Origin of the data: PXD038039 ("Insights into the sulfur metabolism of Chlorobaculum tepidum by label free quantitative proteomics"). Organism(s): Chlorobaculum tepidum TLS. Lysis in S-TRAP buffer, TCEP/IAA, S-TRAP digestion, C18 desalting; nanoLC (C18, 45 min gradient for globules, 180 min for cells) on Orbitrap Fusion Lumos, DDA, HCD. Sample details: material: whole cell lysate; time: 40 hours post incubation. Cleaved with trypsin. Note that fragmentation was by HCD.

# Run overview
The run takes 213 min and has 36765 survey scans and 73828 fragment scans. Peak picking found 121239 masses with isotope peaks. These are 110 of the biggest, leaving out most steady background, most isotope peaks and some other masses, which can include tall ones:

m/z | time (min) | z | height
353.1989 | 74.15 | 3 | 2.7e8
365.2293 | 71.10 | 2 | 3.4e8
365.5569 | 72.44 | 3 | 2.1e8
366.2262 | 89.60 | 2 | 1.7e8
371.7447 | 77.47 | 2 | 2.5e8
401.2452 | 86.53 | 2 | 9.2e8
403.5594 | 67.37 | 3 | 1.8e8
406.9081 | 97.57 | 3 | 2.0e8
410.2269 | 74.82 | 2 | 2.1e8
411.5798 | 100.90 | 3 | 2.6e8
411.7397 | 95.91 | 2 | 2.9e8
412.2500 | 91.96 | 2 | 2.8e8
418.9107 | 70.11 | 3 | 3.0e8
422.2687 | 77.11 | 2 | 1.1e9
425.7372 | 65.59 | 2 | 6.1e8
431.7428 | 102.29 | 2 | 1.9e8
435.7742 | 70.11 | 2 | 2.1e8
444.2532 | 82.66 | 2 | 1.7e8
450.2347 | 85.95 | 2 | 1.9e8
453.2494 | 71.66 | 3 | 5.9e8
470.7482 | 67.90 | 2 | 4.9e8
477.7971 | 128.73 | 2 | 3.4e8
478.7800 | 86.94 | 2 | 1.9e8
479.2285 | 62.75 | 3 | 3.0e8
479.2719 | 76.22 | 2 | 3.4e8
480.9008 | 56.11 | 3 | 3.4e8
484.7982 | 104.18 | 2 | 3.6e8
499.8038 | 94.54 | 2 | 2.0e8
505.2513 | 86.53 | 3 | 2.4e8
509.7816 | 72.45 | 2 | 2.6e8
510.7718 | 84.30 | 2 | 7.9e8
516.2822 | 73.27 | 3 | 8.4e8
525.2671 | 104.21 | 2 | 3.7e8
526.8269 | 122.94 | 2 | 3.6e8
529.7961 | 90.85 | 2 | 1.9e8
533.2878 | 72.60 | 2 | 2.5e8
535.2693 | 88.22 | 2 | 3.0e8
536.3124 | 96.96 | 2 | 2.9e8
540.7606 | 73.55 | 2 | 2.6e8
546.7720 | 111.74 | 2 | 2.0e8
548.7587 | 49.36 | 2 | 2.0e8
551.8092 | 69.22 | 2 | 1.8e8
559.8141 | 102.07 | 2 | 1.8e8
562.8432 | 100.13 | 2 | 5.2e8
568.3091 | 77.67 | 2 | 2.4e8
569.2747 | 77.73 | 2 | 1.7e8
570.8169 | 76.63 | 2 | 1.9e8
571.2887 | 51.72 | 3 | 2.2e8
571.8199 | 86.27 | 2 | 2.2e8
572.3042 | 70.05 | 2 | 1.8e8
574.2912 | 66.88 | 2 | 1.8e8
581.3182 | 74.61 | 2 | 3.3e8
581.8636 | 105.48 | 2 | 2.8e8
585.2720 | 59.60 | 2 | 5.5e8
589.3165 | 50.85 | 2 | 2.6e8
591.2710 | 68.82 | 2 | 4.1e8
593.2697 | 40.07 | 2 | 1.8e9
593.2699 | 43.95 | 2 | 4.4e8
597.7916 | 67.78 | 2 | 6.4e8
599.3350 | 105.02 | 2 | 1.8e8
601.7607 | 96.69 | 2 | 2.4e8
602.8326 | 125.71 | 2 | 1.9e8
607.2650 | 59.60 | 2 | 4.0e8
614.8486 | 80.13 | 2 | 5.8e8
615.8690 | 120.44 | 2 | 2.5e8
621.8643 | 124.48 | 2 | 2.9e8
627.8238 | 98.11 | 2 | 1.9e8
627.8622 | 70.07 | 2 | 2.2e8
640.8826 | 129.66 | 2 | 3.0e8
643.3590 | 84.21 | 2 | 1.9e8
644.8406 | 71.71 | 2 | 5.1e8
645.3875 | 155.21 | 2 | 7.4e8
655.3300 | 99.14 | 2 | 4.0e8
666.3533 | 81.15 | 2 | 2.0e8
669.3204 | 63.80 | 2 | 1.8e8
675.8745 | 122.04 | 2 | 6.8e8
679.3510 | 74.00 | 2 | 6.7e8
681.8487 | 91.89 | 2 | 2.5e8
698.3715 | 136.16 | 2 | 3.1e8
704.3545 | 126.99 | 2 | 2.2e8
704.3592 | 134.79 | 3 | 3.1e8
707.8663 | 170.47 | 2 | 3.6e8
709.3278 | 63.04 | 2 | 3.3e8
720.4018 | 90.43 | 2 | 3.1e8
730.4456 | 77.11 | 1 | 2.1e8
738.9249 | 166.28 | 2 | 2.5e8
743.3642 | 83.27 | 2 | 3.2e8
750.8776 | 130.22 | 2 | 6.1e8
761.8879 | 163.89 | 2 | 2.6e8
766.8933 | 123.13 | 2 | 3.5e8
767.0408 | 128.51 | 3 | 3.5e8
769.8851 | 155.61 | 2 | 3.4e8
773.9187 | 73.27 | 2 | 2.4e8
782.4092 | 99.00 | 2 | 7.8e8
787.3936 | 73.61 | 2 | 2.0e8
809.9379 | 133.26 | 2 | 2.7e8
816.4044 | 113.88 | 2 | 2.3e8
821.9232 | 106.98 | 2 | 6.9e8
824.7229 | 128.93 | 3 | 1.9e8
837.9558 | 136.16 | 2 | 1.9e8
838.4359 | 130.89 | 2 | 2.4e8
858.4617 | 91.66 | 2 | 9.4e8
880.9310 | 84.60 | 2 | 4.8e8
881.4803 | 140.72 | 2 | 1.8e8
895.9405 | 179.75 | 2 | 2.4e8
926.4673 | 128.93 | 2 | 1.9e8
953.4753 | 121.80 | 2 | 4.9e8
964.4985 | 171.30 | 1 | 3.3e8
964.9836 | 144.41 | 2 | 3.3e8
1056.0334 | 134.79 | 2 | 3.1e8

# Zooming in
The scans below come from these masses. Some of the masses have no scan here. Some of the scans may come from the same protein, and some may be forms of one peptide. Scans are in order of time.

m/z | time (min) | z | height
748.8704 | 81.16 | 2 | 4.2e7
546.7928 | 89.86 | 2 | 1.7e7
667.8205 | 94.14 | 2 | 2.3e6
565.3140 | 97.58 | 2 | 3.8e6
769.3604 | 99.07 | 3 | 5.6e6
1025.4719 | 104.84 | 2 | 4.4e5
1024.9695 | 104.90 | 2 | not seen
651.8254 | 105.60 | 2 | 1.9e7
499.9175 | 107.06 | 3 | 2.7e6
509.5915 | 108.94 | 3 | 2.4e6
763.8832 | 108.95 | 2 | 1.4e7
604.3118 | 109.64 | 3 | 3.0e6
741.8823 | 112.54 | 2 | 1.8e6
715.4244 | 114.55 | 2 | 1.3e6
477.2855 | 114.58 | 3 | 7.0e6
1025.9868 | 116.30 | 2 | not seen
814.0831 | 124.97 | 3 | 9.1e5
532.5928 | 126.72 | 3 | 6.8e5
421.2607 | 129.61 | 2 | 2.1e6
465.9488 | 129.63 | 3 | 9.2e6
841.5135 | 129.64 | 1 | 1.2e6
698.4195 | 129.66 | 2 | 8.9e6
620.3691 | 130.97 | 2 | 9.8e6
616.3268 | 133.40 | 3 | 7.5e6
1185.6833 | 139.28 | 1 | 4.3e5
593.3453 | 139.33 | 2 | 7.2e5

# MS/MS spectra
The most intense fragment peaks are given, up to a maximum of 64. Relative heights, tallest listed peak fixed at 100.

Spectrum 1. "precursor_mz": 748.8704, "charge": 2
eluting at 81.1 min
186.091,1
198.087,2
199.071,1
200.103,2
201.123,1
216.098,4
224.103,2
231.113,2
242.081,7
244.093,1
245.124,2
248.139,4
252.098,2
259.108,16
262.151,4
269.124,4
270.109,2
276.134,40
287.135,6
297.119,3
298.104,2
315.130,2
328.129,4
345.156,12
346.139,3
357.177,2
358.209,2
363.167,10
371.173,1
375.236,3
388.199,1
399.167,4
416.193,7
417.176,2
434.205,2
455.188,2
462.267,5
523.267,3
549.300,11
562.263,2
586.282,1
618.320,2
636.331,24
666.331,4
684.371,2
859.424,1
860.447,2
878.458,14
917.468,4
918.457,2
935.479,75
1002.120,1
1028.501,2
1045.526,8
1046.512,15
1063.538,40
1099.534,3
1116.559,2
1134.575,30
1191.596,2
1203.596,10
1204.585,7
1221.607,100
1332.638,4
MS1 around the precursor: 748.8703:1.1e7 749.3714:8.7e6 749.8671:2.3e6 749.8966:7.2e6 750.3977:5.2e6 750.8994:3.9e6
Peaks accounted for: QS-H2O internal at 198.09, AQ internal at 200.10, LS internal at 201.12, QS internal at 216.10, y2-NH3 at 245.12, a2 at 248.14, b2-NH3 at 259.11, y2 at 262.15, QSA-H2O internal at 269.12, b2 at 276.13, QSA internal at 287.14, QGE-H2O internal at 297.12, QGE internal at 315.13, b3-H2O at 345.16, b3-NH3 at 346.14, y3-NH3 at 358.21, b3 at 363.17, y3 at 375.24, b4-H2O at 416.19, b4-NH3 at 417.18, b4 at 434.21, y4 at 462.27, y10-H2O²⁺ at 523.27, y5 at 549.30, b5 at 562.26, y6-H2O at 618.32, y6 at 636.33, y13-H2O²⁺ at 666.33, y8-H2O at 860.45, y8 at 878.46, y9-H2O at 917.47, y9-NH3 at 918.46, y9 at 935.48, y10-H2O at 1045.53, y10-NH3 at 1046.51, y10 at 1063.54, y11-H2O at 1116.56, y11 at 1134.58, y12-H2O at 1203.60, y12-NH3 at 1204.59, y12 at 1221.61, y13-NH3 at 1332.64
Likeliest peptide: FQSAQGELSSSLSR
Match confidence: near certain, 99%
Source protein: LemA family protein (CT1790.1, Q4W537)

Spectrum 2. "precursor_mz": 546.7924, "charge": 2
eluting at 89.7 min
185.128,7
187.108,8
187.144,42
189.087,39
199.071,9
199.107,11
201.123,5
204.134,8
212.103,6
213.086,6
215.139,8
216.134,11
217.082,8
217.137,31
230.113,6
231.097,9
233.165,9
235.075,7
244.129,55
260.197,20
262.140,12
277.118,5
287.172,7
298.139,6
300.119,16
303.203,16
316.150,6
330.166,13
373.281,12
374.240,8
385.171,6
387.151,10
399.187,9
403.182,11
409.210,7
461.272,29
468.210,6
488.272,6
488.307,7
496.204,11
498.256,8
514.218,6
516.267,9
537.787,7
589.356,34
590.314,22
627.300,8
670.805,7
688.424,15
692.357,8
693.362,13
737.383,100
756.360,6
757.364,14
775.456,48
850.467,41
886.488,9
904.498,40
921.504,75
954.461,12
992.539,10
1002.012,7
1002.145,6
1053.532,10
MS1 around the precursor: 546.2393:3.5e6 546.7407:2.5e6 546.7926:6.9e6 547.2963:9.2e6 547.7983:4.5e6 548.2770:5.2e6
Peaks accounted for: b2 at 189.09, y2 at 260.20, ESV-H2O internal at 298.14, b3-H2O at 300.12, ESV internal at 316.15, TDI internal at 330.17, y3 at 373.28, b4-H2O at 387.15, SVTD internal at 403.18, y4 at 488.31, p-H2O²⁺ at 537.79, y5 at 589.36, y6 at 688.42, y7 at 775.46, y8-H2O at 886.49, y8 at 904.50
Likeliest peptide: STESVTDIIK
Match confidence: near certain, 99%
Source protein: Uncharacterized protein (CT1920, Q8KB69)
Probable co-eluting peptide: TAALFESAGVK, 2+, precursor 547.30. Ions: b3 at 244.13, y3 at 303.20, y4 at 374.24, y5 at 461.27, y6 at 590.31, y7 at 737.38, y8 at 850.47, y9 at 921.50, y10 at 992.54

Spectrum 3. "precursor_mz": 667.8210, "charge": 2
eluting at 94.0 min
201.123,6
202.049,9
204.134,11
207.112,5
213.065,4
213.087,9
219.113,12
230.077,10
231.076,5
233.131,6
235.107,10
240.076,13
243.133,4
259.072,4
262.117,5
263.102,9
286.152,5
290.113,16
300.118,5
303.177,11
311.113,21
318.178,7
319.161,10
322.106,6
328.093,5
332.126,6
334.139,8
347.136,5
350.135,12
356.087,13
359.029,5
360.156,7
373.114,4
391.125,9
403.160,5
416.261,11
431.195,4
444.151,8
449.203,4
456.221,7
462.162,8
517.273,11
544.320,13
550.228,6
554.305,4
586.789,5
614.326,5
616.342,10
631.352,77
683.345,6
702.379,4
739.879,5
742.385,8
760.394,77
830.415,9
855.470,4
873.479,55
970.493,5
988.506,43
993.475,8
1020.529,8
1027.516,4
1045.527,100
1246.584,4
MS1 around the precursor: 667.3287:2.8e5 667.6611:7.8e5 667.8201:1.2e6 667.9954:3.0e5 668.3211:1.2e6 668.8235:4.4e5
Peaks accounted for: LE internal at 243.13, a2 at 262.12, y2-NH3 at 286.15, b2 at 290.11, y2 at 303.18, b3 at 347.14, W[Dioxidation]GD internal at 391.13, y3 at 416.26, b4-H2O at 444.15, b4 at 462.16, y4 at 544.32, y5-NH3 at 614.33, y5 at 631.35, y6-H2O at 742.39, y6 at 760.39, y7-H2O at 855.47, y7 at 873.48, y8-H2O at 970.49, y8 at 988.51, y9-H2O at 1027.52, y9 at 1045.53
Likeliest peptide: AW[Dioxidation]GDLESQLQR
Match confidence: very likely, 90%
Source protein: LemA family protein (CT1790.1, Q4W537)

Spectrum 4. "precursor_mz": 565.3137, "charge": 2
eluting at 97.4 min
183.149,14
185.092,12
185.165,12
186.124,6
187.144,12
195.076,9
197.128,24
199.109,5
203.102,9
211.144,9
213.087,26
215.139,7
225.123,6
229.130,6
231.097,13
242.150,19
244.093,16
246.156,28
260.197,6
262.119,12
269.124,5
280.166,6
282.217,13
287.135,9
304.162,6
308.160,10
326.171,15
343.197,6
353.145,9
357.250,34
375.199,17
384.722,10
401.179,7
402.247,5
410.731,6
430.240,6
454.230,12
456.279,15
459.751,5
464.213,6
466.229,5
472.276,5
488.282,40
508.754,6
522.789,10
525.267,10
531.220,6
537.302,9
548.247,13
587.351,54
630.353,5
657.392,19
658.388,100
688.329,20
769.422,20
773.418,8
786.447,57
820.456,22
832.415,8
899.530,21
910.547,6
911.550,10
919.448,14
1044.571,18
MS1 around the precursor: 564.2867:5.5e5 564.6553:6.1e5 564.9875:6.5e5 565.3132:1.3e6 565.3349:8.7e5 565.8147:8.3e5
Peaks accounted for: TL-CO internal at 187.14, TL-H2O internal at 197.13, a2 at 203.10, b2-H2O at 213.09, TL internal at 215.14, y2-NH3 at 229.13, b2 at 231.10, LQ internal at 242.15, y2 at 246.16, b3-H2O at 326.17, TLQ internal at 343.20, y3 at 375.20, y7-H2O²⁺ at 384.72, b4-H2O at 454.23, y4 at 488.28, b5-H2O at 525.27, y5 at 587.35, y6 at 658.39, y7-NH3 at 769.42, y7 at 786.45, y8 at 899.53
Likeliest peptide: ETLQAVIEAR
Match confidence: near certain, 99%
Source protein: LemA family protein (CT1790.1, Q4W537)

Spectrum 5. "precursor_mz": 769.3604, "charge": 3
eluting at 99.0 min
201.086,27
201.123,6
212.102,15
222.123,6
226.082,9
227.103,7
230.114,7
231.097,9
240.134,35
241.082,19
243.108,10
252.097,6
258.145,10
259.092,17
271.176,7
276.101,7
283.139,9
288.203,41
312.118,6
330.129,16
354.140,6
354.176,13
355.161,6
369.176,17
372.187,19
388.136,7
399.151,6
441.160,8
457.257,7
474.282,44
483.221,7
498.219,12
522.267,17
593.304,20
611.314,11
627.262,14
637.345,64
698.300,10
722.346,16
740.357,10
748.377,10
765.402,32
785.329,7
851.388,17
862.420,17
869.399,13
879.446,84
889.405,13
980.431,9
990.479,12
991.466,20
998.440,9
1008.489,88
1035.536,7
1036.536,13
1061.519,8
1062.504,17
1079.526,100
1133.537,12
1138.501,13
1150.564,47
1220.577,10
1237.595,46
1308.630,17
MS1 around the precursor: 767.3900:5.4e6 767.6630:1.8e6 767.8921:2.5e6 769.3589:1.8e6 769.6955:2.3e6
Peaks accounted for: AE internal at 201.09, NP internal at 212.10, ASA internal at 230.11, EE-CO internal at 231.10, b2-H2O at 240.13, EE-H2O internal at 241.08, NQ internal at 243.11, b2 at 258.15, EE internal at 259.09, y2-NH3 at 271.18, NPA internal at 283.14, y2 at 288.20, AEE-H2O internal at 312.12, AEE internal at 330.13, b3-H2O at 354.18, b3-NH3 at 355.16, PAAE internal at 369.18, b3 at 372.19, EEE internal at 388.14, y3-NH3 at 457.26, y3 at 474.28, PAAEE internal at 498.22, b5-H2O at 522.27, b6-H2O at 593.30, b6 at 611.31, PAAEEE internal at 627.26, y4 at 637.35, b7-H2O at 722.35, b7 at 740.36, y5-NH3 at 748.38, y5 at 765.40, b8-H2O at 851.39, y6-NH3 at 862.42, b8 at 869.40, y6 at 879.45, b9-H2O at 980.43, y7-H2O at 990.48, y7-NH3 at 991.47, b9 at 998.44, y7 at 1008.49, y8-H2O at 1061.52, y8-NH3 at 1062.50, y8 at 1079.53, y9-NH3 at 1133.54, b11-H2O at 1138.50, y9 at 1150.56, y10-NH3 at 1220.58, y10 at 1237.60, y11 at 1308.63
Likeliest peptide: EKNPAAEEEASAAENQYWIR
Match confidence: near certain, 99%
Source protein: Uncharacterized protein (CT1920, Q8KB69)

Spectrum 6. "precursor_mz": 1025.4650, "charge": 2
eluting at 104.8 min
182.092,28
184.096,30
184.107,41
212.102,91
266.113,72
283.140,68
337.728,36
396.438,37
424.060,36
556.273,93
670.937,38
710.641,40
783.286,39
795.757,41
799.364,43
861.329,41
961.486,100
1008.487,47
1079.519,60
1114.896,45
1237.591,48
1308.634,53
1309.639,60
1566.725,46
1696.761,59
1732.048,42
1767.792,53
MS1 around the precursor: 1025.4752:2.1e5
Peaks accounted for: a2 at 184.11, b2 at 212.10, b3-NH3 at 266.11, b3 at 283.14, y7 at 1008.49, y8 at 1079.52, y10 at 1237.59, y11 at 1308.63, y11 M+1 at 1309.64, y13 at 1566.73
Likeliest peptide: NPAAEEEASAAENQYWIR isolated at M+1
Match confidence: very likely, 90%
Source protein: Uncharacterized protein (CT1920, Q8KB69)

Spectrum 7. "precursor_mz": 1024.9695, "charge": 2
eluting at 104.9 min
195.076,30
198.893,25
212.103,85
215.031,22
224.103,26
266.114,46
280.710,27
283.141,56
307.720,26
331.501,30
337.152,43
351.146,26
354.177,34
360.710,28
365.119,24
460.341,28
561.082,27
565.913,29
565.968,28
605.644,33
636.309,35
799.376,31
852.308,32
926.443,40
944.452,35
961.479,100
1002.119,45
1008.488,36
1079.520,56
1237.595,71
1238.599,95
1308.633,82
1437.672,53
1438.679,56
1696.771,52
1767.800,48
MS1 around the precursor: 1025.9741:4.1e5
Against scan 5, this peptide measures about 257.13 Da lighter. Shared peaks include that scan's y7, y8, y10 and y11. Shifted by that mass: that scan's b6 to 354.18 (b4 here).
Peaks accounted for: b2-NH3 at 195.08, b2 at 212.10, b3-NH3 at 266.11, b3 at 283.14, b4-NH3 at 337.15, b4 at 354.18, y7 at 1008.49, y8 at 1079.52, y10 at 1237.60, y10 M+1 at 1238.60, y11 at 1308.63, y12 at 1437.67, y12 M+1 at 1438.68
Likeliest peptide: NPAAEEEASAAENQYWIR
Match confidence: very likely, 90%
Source protein: Uncharacterized protein (CT1920, Q8KB69)

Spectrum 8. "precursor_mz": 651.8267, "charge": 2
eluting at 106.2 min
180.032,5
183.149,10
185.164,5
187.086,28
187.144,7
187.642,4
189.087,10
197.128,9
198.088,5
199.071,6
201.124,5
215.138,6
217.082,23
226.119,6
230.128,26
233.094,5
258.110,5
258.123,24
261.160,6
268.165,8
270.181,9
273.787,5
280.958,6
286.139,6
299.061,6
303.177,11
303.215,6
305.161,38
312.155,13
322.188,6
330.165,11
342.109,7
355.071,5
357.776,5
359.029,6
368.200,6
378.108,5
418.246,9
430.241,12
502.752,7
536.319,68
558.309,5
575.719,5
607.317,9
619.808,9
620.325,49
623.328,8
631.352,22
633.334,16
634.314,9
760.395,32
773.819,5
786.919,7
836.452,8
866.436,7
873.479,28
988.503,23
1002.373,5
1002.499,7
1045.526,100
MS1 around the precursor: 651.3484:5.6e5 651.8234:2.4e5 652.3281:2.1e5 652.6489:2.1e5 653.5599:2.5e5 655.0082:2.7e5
Compared with scan 3, the neutral mass is about 31.99 Da lighter. Recurring here: that scan's y2, y5, y6, y7, y8 and y9. Shifted by that mass: scan 3's b2 to 258.12.
Peaks accounted for: a2 at 230.13, b2 at 258.12, GDL internal at 286.14, y2 at 303.18, LES-H2O internal at 312.16, LES internal at 330.17, y5 at 631.35, y6 at 760.40, y7 at 873.48, y8 at 988.50, y9 at 1045.53
Likeliest peptide: AWGDLESQLQR
Match confidence: near certain, 99%
Source protein: LemA family protein (CT1790.1, Q4W537)

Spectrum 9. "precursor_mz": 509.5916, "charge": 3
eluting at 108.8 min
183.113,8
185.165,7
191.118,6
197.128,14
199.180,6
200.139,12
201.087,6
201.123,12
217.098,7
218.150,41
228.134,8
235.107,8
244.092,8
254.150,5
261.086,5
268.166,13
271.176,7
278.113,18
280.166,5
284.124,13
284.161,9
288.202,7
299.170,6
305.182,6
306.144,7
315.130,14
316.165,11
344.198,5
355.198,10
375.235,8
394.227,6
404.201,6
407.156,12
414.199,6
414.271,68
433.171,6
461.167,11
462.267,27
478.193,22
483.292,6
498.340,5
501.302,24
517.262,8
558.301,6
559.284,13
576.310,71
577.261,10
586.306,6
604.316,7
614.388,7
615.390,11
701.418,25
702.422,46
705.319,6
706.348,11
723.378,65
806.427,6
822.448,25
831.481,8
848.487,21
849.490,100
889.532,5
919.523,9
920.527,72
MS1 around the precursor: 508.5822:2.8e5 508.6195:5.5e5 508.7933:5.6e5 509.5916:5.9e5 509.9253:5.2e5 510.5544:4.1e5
Peaks accounted for: b2-NH3 at 261.09, y2-NH3 at 271.18, b2 at 278.11, y2 at 288.20, AVQ internal at 299.17, NEA internal at 315.13, y3 at 375.24, b3 at 407.16, NEAV internal at 414.20, b4-NH3 at 461.17, y4 at 462.27, b4 at 478.19, y5-H2O at 558.30, y5-NH3 at 559.28, y5 at 576.31, b5 at 577.26, b6 at 705.32, y6-NH3 at 706.35, y6 at 723.38, y7 at 822.45
Likeliest peptide: YNEAVQVFNSSIR
Match confidence: near certain, 99%
Source protein: LemA family protein (CT1790.1, Q4W537)

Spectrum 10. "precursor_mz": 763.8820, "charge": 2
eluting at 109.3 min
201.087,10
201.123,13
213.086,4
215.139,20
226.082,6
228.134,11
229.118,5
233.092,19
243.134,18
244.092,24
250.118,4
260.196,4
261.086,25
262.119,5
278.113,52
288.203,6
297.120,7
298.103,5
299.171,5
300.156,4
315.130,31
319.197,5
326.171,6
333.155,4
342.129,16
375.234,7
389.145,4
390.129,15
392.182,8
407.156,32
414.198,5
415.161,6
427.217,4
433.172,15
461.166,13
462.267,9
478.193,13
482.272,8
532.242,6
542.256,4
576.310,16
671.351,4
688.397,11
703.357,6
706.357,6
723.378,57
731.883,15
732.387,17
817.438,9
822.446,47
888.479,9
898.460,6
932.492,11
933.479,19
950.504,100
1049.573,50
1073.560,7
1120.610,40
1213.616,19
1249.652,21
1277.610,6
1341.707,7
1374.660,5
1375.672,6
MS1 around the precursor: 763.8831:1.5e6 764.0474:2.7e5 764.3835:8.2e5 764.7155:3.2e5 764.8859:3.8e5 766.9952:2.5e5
The same neutral mass as scan 9, in a different charge state. Shared peaks include that scan's b3, b4, y2, y3, y4, y5, y6 and y7.
Peaks accounted for: EA internal at 201.09, SI internal at 201.12, NE-H2O internal at 226.08, VQ internal at 228.13, NE internal at 244.09, a2 at 250.12, b2-NH3 at 261.09, FN internal at 262.12, b2 at 278.11, y2 at 288.20, NEA-H2O internal at 297.12, AVQ internal at 299.17, EAV internal at 300.16, NEA internal at 315.13, y3 at 375.23, b3-H2O at 389.15, b3-NH3 at 390.13, b3 at 407.16, NEAV internal at 414.20, b4-NH3 at 461.17, y4 at 462.27, b4 at 478.19, y5 at 576.31, y6-NH3 at 706.36, y6 at 723.38, y7 at 822.45, y8-H2O at 932.49, y8-NH3 at 933.48, y8 at 950.50, y9 at 1049.57, y10 at 1120.61, y11 at 1249.65
Likeliest peptide: YNEAVQVFNSSIR
Match confidence: near certain, 99%
Source protein: LemA family protein (CT1790.1, Q4W537)

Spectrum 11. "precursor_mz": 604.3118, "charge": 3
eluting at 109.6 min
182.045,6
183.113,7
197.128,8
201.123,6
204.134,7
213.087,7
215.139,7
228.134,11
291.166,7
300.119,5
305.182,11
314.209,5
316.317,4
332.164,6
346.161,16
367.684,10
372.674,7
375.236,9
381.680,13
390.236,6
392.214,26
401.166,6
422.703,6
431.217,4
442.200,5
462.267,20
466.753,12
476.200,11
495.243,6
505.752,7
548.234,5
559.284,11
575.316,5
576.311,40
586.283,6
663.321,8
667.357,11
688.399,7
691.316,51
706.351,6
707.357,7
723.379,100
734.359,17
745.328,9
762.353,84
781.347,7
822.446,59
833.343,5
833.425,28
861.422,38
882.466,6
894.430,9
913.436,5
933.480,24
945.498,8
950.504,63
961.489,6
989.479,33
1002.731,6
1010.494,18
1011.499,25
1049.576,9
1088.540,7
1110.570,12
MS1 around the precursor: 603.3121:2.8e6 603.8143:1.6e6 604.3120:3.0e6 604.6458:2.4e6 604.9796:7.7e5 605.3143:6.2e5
Against scan 9, this peptide measures about 284.16 Da heavier. Recurring here: that scan's y3, y4, y5, y6 and y7. Moved by the same mass: that scan's b3 to 691.32 (b5 here), b4 to 762.35 (b6 here), b5 to 861.42 (b7 here), b6 to 989.48 (b8 here).
Peaks accounted for: SI-H2O internal at 183.11, SI internal at 201.12, VQ internal at 228.13, b5²⁺ at 346.16, b6-H2O²⁺ at 372.67, y3 at 375.24, b6²⁺ at 381.68, b7-NH3²⁺ at 422.70, b7²⁺ at 431.22, y4 at 462.27, y8-H2O²⁺ at 466.75, b8²⁺ at 495.24, y5-NH3 at 559.28, y5 at 576.31, a5 at 663.32, b5 at 691.32, y6-NH3 at 706.35, y6 at 723.38, a6 at 734.36, b6-NH3 at 745.33, b6 at 762.35, y7 at 822.45, y14-NH3²⁺ at 833.43, b7 at 861.42, y8-NH3 at 933.48, y8 at 950.50, a8 at 961.49, b8 at 989.48, y9 at 1049.58, b9 at 1088.54
Likeliest peptide: QRYNEAVQVFNSSIR
Match confidence: near certain, 99%
Source protein: LemA family protein (CT1790.1, Q4W537)

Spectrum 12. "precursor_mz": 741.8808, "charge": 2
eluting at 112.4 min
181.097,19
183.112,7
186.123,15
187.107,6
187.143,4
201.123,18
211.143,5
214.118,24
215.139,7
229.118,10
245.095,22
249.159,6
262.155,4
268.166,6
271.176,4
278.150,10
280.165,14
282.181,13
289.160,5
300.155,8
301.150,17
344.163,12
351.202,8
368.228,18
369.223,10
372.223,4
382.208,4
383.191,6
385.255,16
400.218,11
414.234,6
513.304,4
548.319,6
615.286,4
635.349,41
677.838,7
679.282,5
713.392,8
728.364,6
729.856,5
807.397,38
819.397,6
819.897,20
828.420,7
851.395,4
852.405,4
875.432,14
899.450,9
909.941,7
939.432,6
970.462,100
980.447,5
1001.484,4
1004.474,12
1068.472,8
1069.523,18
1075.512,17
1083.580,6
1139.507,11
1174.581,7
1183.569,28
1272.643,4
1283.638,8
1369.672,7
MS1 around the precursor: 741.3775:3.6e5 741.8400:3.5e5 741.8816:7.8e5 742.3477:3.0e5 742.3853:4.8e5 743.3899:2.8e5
Peaks accounted for: b2-H2O at 183.11, VN-CO internal at 186.12, SV internal at 187.11, b2 at 201.12, PL internal at 211.14, VN internal at 214.12, y2-NH3 at 271.18, b3-H2O at 282.18, SVN internal at 301.15, y3-NH3 at 368.23, y3 at 385.26, SVNV internal at 400.22, b4 at 414.23, b5 at 513.30, y4 at 548.32, y5 at 635.35, y7 at 807.40, y8 at 970.46, y9 at 1069.52, y10 at 1183.57, y12 at 1369.67
Likeliest peptide: ISVNVYGDSYPLR
Match confidence: near certain, 99%
Source protein: Cell division protein ZapA (CT0732, Q8KEF7)
Probable co-eluting peptide: M[Oxidation]PVAEFLNM[Oxidation]ENR, 2+, precursor 741.84. Ions: b2 at 245.10, y2 at 289.16, b3 at 344.16, y5 at 679.28, y7 at 939.43, y8 at 1068.47, y9 at 1139.51

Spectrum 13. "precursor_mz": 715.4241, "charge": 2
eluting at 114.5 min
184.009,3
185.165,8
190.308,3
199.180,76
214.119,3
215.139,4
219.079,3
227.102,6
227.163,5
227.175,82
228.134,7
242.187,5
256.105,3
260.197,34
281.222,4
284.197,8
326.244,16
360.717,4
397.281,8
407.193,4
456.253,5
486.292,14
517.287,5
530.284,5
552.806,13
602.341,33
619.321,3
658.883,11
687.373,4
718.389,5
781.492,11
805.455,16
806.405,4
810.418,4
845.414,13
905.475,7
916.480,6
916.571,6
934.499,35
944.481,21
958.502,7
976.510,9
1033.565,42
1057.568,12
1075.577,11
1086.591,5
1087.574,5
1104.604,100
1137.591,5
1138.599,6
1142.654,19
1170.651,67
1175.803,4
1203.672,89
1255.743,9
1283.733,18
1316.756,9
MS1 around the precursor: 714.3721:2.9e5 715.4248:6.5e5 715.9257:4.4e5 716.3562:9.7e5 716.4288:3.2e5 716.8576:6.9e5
Peaks accounted for: a2 at 199.18, PE internal at 227.10, b2 at 227.18, y2-H2O at 242.19, y2 at 260.20, LVA internal at 284.20, b3 at 326.24, b4 at 397.28, AVER internal at 456.25, y4 at 486.29, y8²⁺ at 517.29, y9²⁺ at 552.81, y10²⁺ at 602.34, y11²⁺ at 658.88, b7 at 781.49, y6 at 805.46, y7-H2O at 916.48, y7 at 934.50, y8 at 1033.57, y9-H2O at 1086.59, y9-NH3 at 1087.57, y9 at 1104.60, a10 at 1142.65, b10 at 1170.65, y10 at 1203.67, a11 at 1255.74, b11 at 1283.73, y11 at 1316.76
Likeliest peptide: LLVAVERYPELK
Match confidence: near certain, 99%
Source protein: LemA family protein (CT1790.1, Q4W537)

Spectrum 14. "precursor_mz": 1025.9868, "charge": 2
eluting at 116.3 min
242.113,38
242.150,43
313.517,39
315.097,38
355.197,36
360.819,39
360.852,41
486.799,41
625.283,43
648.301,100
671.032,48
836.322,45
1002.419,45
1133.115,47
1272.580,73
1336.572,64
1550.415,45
Peaks accounted for: b3-H2O at 242.11, b4-H2O at 355.20, y6 at 648.30, y12-CH4SO at 1272.58, y12 at 1336.57
Likeliest peptide: ATSIQLTPEM[Oxidation]LSDPDAMSK
Match confidence: toss-up, 60%
Source protein: LemA family protein (CT1790.1, Q4W537), if the peptide is right

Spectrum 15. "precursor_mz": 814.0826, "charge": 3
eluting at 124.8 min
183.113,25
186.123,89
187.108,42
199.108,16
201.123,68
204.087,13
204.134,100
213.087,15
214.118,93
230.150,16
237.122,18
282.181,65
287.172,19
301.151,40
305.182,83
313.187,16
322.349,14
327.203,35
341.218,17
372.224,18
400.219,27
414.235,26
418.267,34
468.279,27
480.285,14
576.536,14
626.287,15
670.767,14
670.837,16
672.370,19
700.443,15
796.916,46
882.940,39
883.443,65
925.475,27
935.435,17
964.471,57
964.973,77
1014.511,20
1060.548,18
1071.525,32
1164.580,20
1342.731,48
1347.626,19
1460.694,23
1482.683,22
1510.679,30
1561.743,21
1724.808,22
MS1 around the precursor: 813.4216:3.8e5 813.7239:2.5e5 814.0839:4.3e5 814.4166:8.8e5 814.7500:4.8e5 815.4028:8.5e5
Compared with scan 12, this peptide measures about 957.48 Da heavier. Shared peaks include scan 12's b2 and b4. Moved by the same mass: scan 12's y3 to 1342.73 (y12 here).
Peaks accounted for: b2-H2O at 183.11, y2-H2O at 186.12, y2-NH3 at 187.11, b2 at 201.12, y2 at 204.13, VN internal at 214.12, b3-H2O at 282.18, y3-H2O at 287.17, SVN internal at 301.15, y3 at 305.18, VNV internal at 313.19, SVNV internal at 400.22, b4 at 414.24, y4 at 418.27, y14²⁺ at 796.92, y16²⁺ at 882.94, y16²⁺ M+1 at 883.44, y17²⁺ at 964.47, y17²⁺ M+1 at 964.97, y12 at 1342.73
Likeliest peptide: ISVNVYGDSYPLRVENSELTGK
Match confidence: very likely, 90%
Source protein: Cell division protein ZapA (CT0732, Q8KEF7)

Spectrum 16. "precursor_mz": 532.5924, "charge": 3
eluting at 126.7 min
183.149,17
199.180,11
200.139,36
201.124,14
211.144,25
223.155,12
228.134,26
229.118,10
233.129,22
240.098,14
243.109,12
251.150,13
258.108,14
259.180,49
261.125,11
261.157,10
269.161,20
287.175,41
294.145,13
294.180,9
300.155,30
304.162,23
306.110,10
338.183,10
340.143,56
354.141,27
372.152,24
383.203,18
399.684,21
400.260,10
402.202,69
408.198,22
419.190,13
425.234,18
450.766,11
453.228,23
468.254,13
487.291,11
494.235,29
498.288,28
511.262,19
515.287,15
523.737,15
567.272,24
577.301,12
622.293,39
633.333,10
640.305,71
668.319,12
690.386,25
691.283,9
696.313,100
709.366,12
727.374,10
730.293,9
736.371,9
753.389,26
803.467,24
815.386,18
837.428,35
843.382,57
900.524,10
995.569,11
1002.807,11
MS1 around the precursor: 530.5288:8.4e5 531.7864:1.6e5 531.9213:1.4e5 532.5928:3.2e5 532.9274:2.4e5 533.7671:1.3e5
Peaks accounted for: y2-H2O at 251.15, y2 at 269.16, b3 at 340.14, EQN-H2O internal at 354.14, EQN internal at 372.15, y3 at 383.20, a4 at 425.23, b4 at 453.23, y4-NH3 at 494.24, y4 at 511.26, b5 at 567.27, y5-H2O at 622.29, y5 at 640.31, a6 at 668.32, b6 at 696.31, y6 at 753.39, a7 at 815.39, b7 at 843.38
Likeliest peptide: MAHINEFIEQNLH
Match confidence: near certain, 99%
Source protein: Cell division protein ZapA (CT0732, Q8KEF7)

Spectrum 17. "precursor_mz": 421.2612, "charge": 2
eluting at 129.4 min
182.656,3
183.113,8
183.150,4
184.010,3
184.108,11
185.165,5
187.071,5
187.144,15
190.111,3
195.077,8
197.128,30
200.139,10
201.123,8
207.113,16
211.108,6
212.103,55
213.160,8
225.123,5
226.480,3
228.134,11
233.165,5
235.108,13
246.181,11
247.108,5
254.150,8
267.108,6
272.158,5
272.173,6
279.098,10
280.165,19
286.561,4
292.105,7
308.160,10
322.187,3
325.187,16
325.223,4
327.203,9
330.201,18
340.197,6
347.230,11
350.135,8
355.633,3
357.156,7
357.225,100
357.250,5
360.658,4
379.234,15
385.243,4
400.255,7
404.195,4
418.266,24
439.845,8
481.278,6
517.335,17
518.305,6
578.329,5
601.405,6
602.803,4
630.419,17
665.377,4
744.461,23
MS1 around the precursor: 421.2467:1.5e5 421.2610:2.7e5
Peaks accounted for: a2 at 184.11, b2-NH3 at 195.08, y4-NH3²⁺ at 201.12, b2 at 212.10, y2 at 246.18, VAT-H2O internal at 254.15, VAT internal at 272.16, b3-NH3 at 308.16, b3 at 325.19, NLV internal at 327.20, y3-NH3 at 330.20, y3 at 347.23, LVAT internal at 385.24, y4-H2O at 400.26, y4 at 418.27, y5 at 517.34, b6-H2O at 578.33, y6 at 630.42, y7 at 744.46
Likeliest peptide: PNLVATVK
Match confidence: near certain, 99%
Source protein: LemA family protein (CT1790.1, Q4W537)

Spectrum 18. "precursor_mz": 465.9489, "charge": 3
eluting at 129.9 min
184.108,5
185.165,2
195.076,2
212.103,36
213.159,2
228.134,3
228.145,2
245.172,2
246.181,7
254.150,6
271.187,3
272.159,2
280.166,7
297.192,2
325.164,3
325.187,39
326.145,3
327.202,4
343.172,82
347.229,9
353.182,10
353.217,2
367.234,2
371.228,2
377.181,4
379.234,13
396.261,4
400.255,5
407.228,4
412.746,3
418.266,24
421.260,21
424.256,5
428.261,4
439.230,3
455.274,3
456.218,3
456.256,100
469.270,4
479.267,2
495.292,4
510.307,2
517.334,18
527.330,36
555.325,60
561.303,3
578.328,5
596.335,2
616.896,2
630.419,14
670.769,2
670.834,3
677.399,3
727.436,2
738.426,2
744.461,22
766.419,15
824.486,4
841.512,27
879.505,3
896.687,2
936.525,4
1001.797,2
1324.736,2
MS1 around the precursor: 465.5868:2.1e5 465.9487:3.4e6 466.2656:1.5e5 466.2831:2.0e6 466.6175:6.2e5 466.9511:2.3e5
Compared with scan 17, this peptide measures about 554.32 Da heavier. The two peak together, so the shorter may have broken off the longer in the ion source. Recurring here: that scan's y2, y3, y4, y5, y6 and y7. Shifted by that mass: that scan's b2 to 766.42 (b7 here), b3 to 879.51 (b8 here).
Peaks accounted for: PN-CO internal at 184.11, LV-CO internal at 185.17, PN internal at 212.10, LV internal at 213.16, NL internal at 228.13, b2 at 228.15, y2 at 246.18, VAT-H2O internal at 254.15, VAT internal at 272.16, b3-H2O at 325.16, PNL internal at 325.19, b3-NH3 at 326.15, NLV internal at 327.20, b3 at 343.17, y3 at 347.23, VATV internal at 371.23, y4-H2O at 400.26, y8-NH3²⁺ at 412.75, y4 at 418.27, y8²⁺ at 421.26, LVPN internal at 424.26, a4 at 428.26, b4-NH3 at 439.23, b4 at 456.26, PNLVA internal at 495.29, y5 at 517.33, a5 at 527.33, b5 at 555.33, y6 at 630.42, y7-NH3 at 727.44, a7 at 738.43, y7 at 744.46, b7 at 766.42, y8-NH3 at 824.49, y8 at 841.51, b8 at 879.51
Likeliest peptide: RADLVPNLVATVK
Match confidence: near certain, 99%
Source protein: LemA family protein (CT1790.1, Q4W537)

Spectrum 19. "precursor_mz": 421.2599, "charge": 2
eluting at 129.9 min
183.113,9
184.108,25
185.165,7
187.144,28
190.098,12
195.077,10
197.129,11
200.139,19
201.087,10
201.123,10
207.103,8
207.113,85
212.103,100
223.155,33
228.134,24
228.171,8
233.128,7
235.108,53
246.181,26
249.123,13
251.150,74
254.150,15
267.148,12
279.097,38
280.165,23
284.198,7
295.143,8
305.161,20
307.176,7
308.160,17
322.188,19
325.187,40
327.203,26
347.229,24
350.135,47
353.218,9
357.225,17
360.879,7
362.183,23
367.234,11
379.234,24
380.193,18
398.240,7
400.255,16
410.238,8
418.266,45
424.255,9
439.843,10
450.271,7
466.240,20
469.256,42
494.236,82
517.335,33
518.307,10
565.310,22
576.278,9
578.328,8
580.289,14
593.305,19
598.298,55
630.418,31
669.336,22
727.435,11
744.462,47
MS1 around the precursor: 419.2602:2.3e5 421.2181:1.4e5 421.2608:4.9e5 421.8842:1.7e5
Same precursor as scan 17. The peaks in common include that scan's b2, b3, y2, y3, y4, y5, y6 and y7.
Peaks accounted for: a2 at 184.11, b2-NH3 at 195.08, y4-NH3²⁺ at 201.12, b2 at 212.10, y2-H2O at 228.17, y2 at 246.18, LVA internal at 284.20, b3-H2O at 307.18, b3-NH3 at 308.16, b3 at 325.19, NLV internal at 327.20, y3 at 347.23, NLVA internal at 398.24, y4-H2O at 400.26, y4 at 418.27, b4 at 424.26, y5 at 517.34, b6-H2O at 578.33, y6 at 630.42, y7-NH3 at 727.44, y7 at 744.46
Likeliest peptide: PNLVATVK
Match confidence: near certain, 99%
Source protein: LemA family protein (CT1790.1, Q4W537)

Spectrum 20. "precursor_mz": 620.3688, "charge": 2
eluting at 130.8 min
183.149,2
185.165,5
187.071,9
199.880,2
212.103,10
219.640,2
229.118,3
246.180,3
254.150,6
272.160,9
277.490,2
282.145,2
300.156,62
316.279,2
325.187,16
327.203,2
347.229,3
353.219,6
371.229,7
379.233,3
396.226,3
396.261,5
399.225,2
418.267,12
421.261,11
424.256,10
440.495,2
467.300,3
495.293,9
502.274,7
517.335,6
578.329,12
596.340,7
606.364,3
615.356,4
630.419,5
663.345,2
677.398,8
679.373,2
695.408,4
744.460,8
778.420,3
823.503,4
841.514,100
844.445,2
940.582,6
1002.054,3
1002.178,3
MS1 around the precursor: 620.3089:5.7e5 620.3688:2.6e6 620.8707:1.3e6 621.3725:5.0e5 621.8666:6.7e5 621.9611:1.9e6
Compared with scan 18, this peptide measures about 156.10 Da lighter. Recurring here: that scan's y2, y3, y4, y5, y6, y7, y8 and y8²⁺. Shifted by that mass: scan 18's b3 to 187.07 (b2 here), b4 to 300.16 (b3 here), b5 to 399.23 (b4 here).
Peaks accounted for: b2 at 187.07, PN internal at 212.10, DL internal at 229.12, y2 at 246.18, a3 at 272.16, b3-H2O at 282.15, b3 at 300.16, PNL internal at 325.19, NLV internal at 327.20, y3 at 347.23, a4 at 371.23, b4 at 399.23, y4 at 418.27, y8²⁺ at 421.26, LVPN internal at 424.26, PNLVA internal at 495.29, y5 at 517.34, PNLVAT internal at 596.34, y6 at 630.42, y7 at 744.46, y8-H2O at 823.50, y8 at 841.51, y9 at 940.58
Likeliest peptide: ADLVPNLVATVK
Match confidence: near certain, 99%
Source protein: LemA family protein (CT1790.1, Q4W537)

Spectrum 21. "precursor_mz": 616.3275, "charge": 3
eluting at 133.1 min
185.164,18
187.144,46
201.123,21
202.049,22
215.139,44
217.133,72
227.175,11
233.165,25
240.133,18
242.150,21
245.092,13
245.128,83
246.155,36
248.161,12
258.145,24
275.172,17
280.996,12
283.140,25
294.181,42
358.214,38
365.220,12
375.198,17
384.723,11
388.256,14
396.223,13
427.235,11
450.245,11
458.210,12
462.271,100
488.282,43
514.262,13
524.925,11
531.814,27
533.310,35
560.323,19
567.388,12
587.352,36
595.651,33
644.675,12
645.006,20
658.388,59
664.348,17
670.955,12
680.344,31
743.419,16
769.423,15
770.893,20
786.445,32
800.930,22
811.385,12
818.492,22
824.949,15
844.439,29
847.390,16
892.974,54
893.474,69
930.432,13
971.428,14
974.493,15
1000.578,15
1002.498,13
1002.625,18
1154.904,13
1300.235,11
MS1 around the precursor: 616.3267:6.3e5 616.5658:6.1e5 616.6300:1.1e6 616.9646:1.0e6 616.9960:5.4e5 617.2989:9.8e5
Compared with scan 4, this peptide measures about 717.35 Da heavier. Recurring here: that scan's y2, y3, y4, y5, y6 and y7.
Peaks accounted for: y2 at 246.16, y5²⁺ at 294.18, y3 at 375.20, y7-H2O²⁺ at 384.72, y4 at 488.28, y5 at 587.35, y6 at 658.39, b13²⁺ at 680.34, y7-NH3 at 769.42, y7 at 786.45, b8 at 847.39, b9-H2O at 930.43, y9 at 1000.58
Likeliest peptide: GAANFEKETLQAVIEAR
Match confidence: very likely, 90%
Source protein: LemA family protein (CT1790.1, Q4W537)

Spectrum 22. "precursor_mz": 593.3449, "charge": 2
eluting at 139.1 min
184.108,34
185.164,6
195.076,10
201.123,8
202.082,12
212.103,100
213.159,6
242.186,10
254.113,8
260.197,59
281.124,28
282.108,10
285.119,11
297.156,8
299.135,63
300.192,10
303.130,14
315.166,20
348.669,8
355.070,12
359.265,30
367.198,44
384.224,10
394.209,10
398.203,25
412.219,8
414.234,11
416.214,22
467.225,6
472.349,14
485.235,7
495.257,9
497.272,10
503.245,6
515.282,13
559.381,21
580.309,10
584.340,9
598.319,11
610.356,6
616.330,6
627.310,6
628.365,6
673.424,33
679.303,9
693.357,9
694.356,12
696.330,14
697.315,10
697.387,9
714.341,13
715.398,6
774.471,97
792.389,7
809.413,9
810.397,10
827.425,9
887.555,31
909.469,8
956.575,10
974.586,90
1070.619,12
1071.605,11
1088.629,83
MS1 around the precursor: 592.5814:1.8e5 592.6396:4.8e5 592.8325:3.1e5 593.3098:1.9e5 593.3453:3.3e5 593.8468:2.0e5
Peaks accounted for: a2 at 184.11, LV-CO internal at 185.16, b2-NH3 at 195.08, SL internal at 201.12, NS internal at 202.08, b2 at 212.10, LV internal at 213.16, y2-H2O at 242.19, y2 at 260.20, b3-H2O at 281.12, b3-NH3 at 282.11, TNS-H2O internal at 285.12, NSL-H2O internal at 297.16, b3 at 299.14, SLV internal at 300.19, TNS internal at 303.13, NSL internal at 315.17, y3 at 359.27, a4 at 384.22, b4-H2O at 394.21, b4 at 412.22, NSLV internal at 414.23, NSLT internal at 416.21, y4 at 472.35, b5-H2O at 495.26, y5 at 559.38, p-H2O²⁺ at 584.34, b6 at 627.31, y6 at 673.42, b7-H2O at 696.33, b7-NH3 at 697.32, b7 at 714.34, y7 at 774.47, b8-H2O at 809.41, b8-NH3 at 810.40, b8 at 827.43, y8 at 887.56, b9-NH3 at 909.47, y9-H2O at 956.58, y9 at 974.59, y10-H2O at 1070.62, y10-NH3 at 1071.61, y10 at 1088.63
Likeliest peptide: PNSLTNSLVLK
Match confidence: near certain, 99%
Source protein: LemA family protein (CT1790.1, Q4W537)

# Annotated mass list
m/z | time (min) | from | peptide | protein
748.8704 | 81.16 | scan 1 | FQSAQGELSSSLSR | LemA family protein (Q4W537)
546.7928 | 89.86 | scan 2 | STESVTDIIK | Uncharacterized protein (Q8KB69)
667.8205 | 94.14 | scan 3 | AW[Dioxidation]GDLESQLQR | LemA family protein (Q4W537)
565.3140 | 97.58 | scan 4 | ETLQAVIEAR | LemA family protein (Q4W537)
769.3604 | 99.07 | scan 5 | EKNPAAEEEASAAENQYWIR | Uncharacterized protein (Q8KB69)
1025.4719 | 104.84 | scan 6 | NPAAEEEASAAENQYWIR isolated at M+1 | Uncharacterized protein (Q8KB69)
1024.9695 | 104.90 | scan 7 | NPAAEEEASAAENQYWIR | Uncharacterized protein (Q8KB69)
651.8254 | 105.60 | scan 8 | AWGDLESQLQR | LemA family protein (Q4W537)
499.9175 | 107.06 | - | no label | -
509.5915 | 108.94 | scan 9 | YNEAVQVFNSSIR | LemA family protein (Q4W537)
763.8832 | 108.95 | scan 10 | YNEAVQVFNSSIR | LemA family protein (Q4W537)
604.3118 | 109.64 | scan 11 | QRYNEAVQVFNSSIR | LemA family protein (Q4W537)
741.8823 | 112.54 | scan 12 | ISVNVYGDSYPLR | Cell division protein ZapA (Q8KEF7)
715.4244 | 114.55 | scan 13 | LLVAVERYPELK | LemA family protein (Q4W537)
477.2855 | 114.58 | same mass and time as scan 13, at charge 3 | LLVAVERYPELK | LemA family protein (Q4W537)
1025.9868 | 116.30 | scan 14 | ATSIQLTPEM[Oxidation]LSDPDAMSK (uncertain) | LemA family protein (Q4W537), if the peptide is right
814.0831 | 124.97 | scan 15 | ISVNVYGDSYPLRVENSELTGK | Cell division protein ZapA (Q8KEF7)
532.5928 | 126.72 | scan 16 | MAHINEFIEQNLH | Cell division protein ZapA (Q8KEF7)
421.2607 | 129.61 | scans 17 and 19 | PNLVATVK | LemA family protein (Q4W537)
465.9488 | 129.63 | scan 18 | RADLVPNLVATVK | LemA family protein (Q4W537)
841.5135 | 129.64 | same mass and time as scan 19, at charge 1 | PNLVATVK | LemA family protein (Q4W537)
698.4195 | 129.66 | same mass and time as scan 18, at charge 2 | RADLVPNLVATVK | LemA family protein (Q4W537)
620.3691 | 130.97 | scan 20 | ADLVPNLVATVK | LemA family protein (Q4W537)
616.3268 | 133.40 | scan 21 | GAANFEKETLQAVIEAR | LemA family protein (Q4W537)
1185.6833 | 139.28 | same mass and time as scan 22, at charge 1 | PNSLTNSLVLK | LemA family protein (Q4W537)
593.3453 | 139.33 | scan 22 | PNSLTNSLVLK | LemA family protein (Q4W537)

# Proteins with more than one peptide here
- Scans 1, 3, 4, 8, 9, 10, 11, 13, 17, 18, 19, 20, 21 and 22: 11 peptides of LemA family protein (CT1790.1, Q4W537). These scans cover residues 36-76, 98-123, 147-161 and 164-174 of its 195 residues. Scan 14 may belong here too.
- Scans 2, 5, 6 and 7: 3 peptides of Uncharacterized protein (CT1920, Q8KB69). These scans cover residues 58-77 and 172-181 of its 186 residues.
- Scans 12, 15 and 16: 3 peptides of Cell division protein ZapA (CT0732, Q8KEF7). These scans cover residues 6-27 and 77-89 of its 89 residues.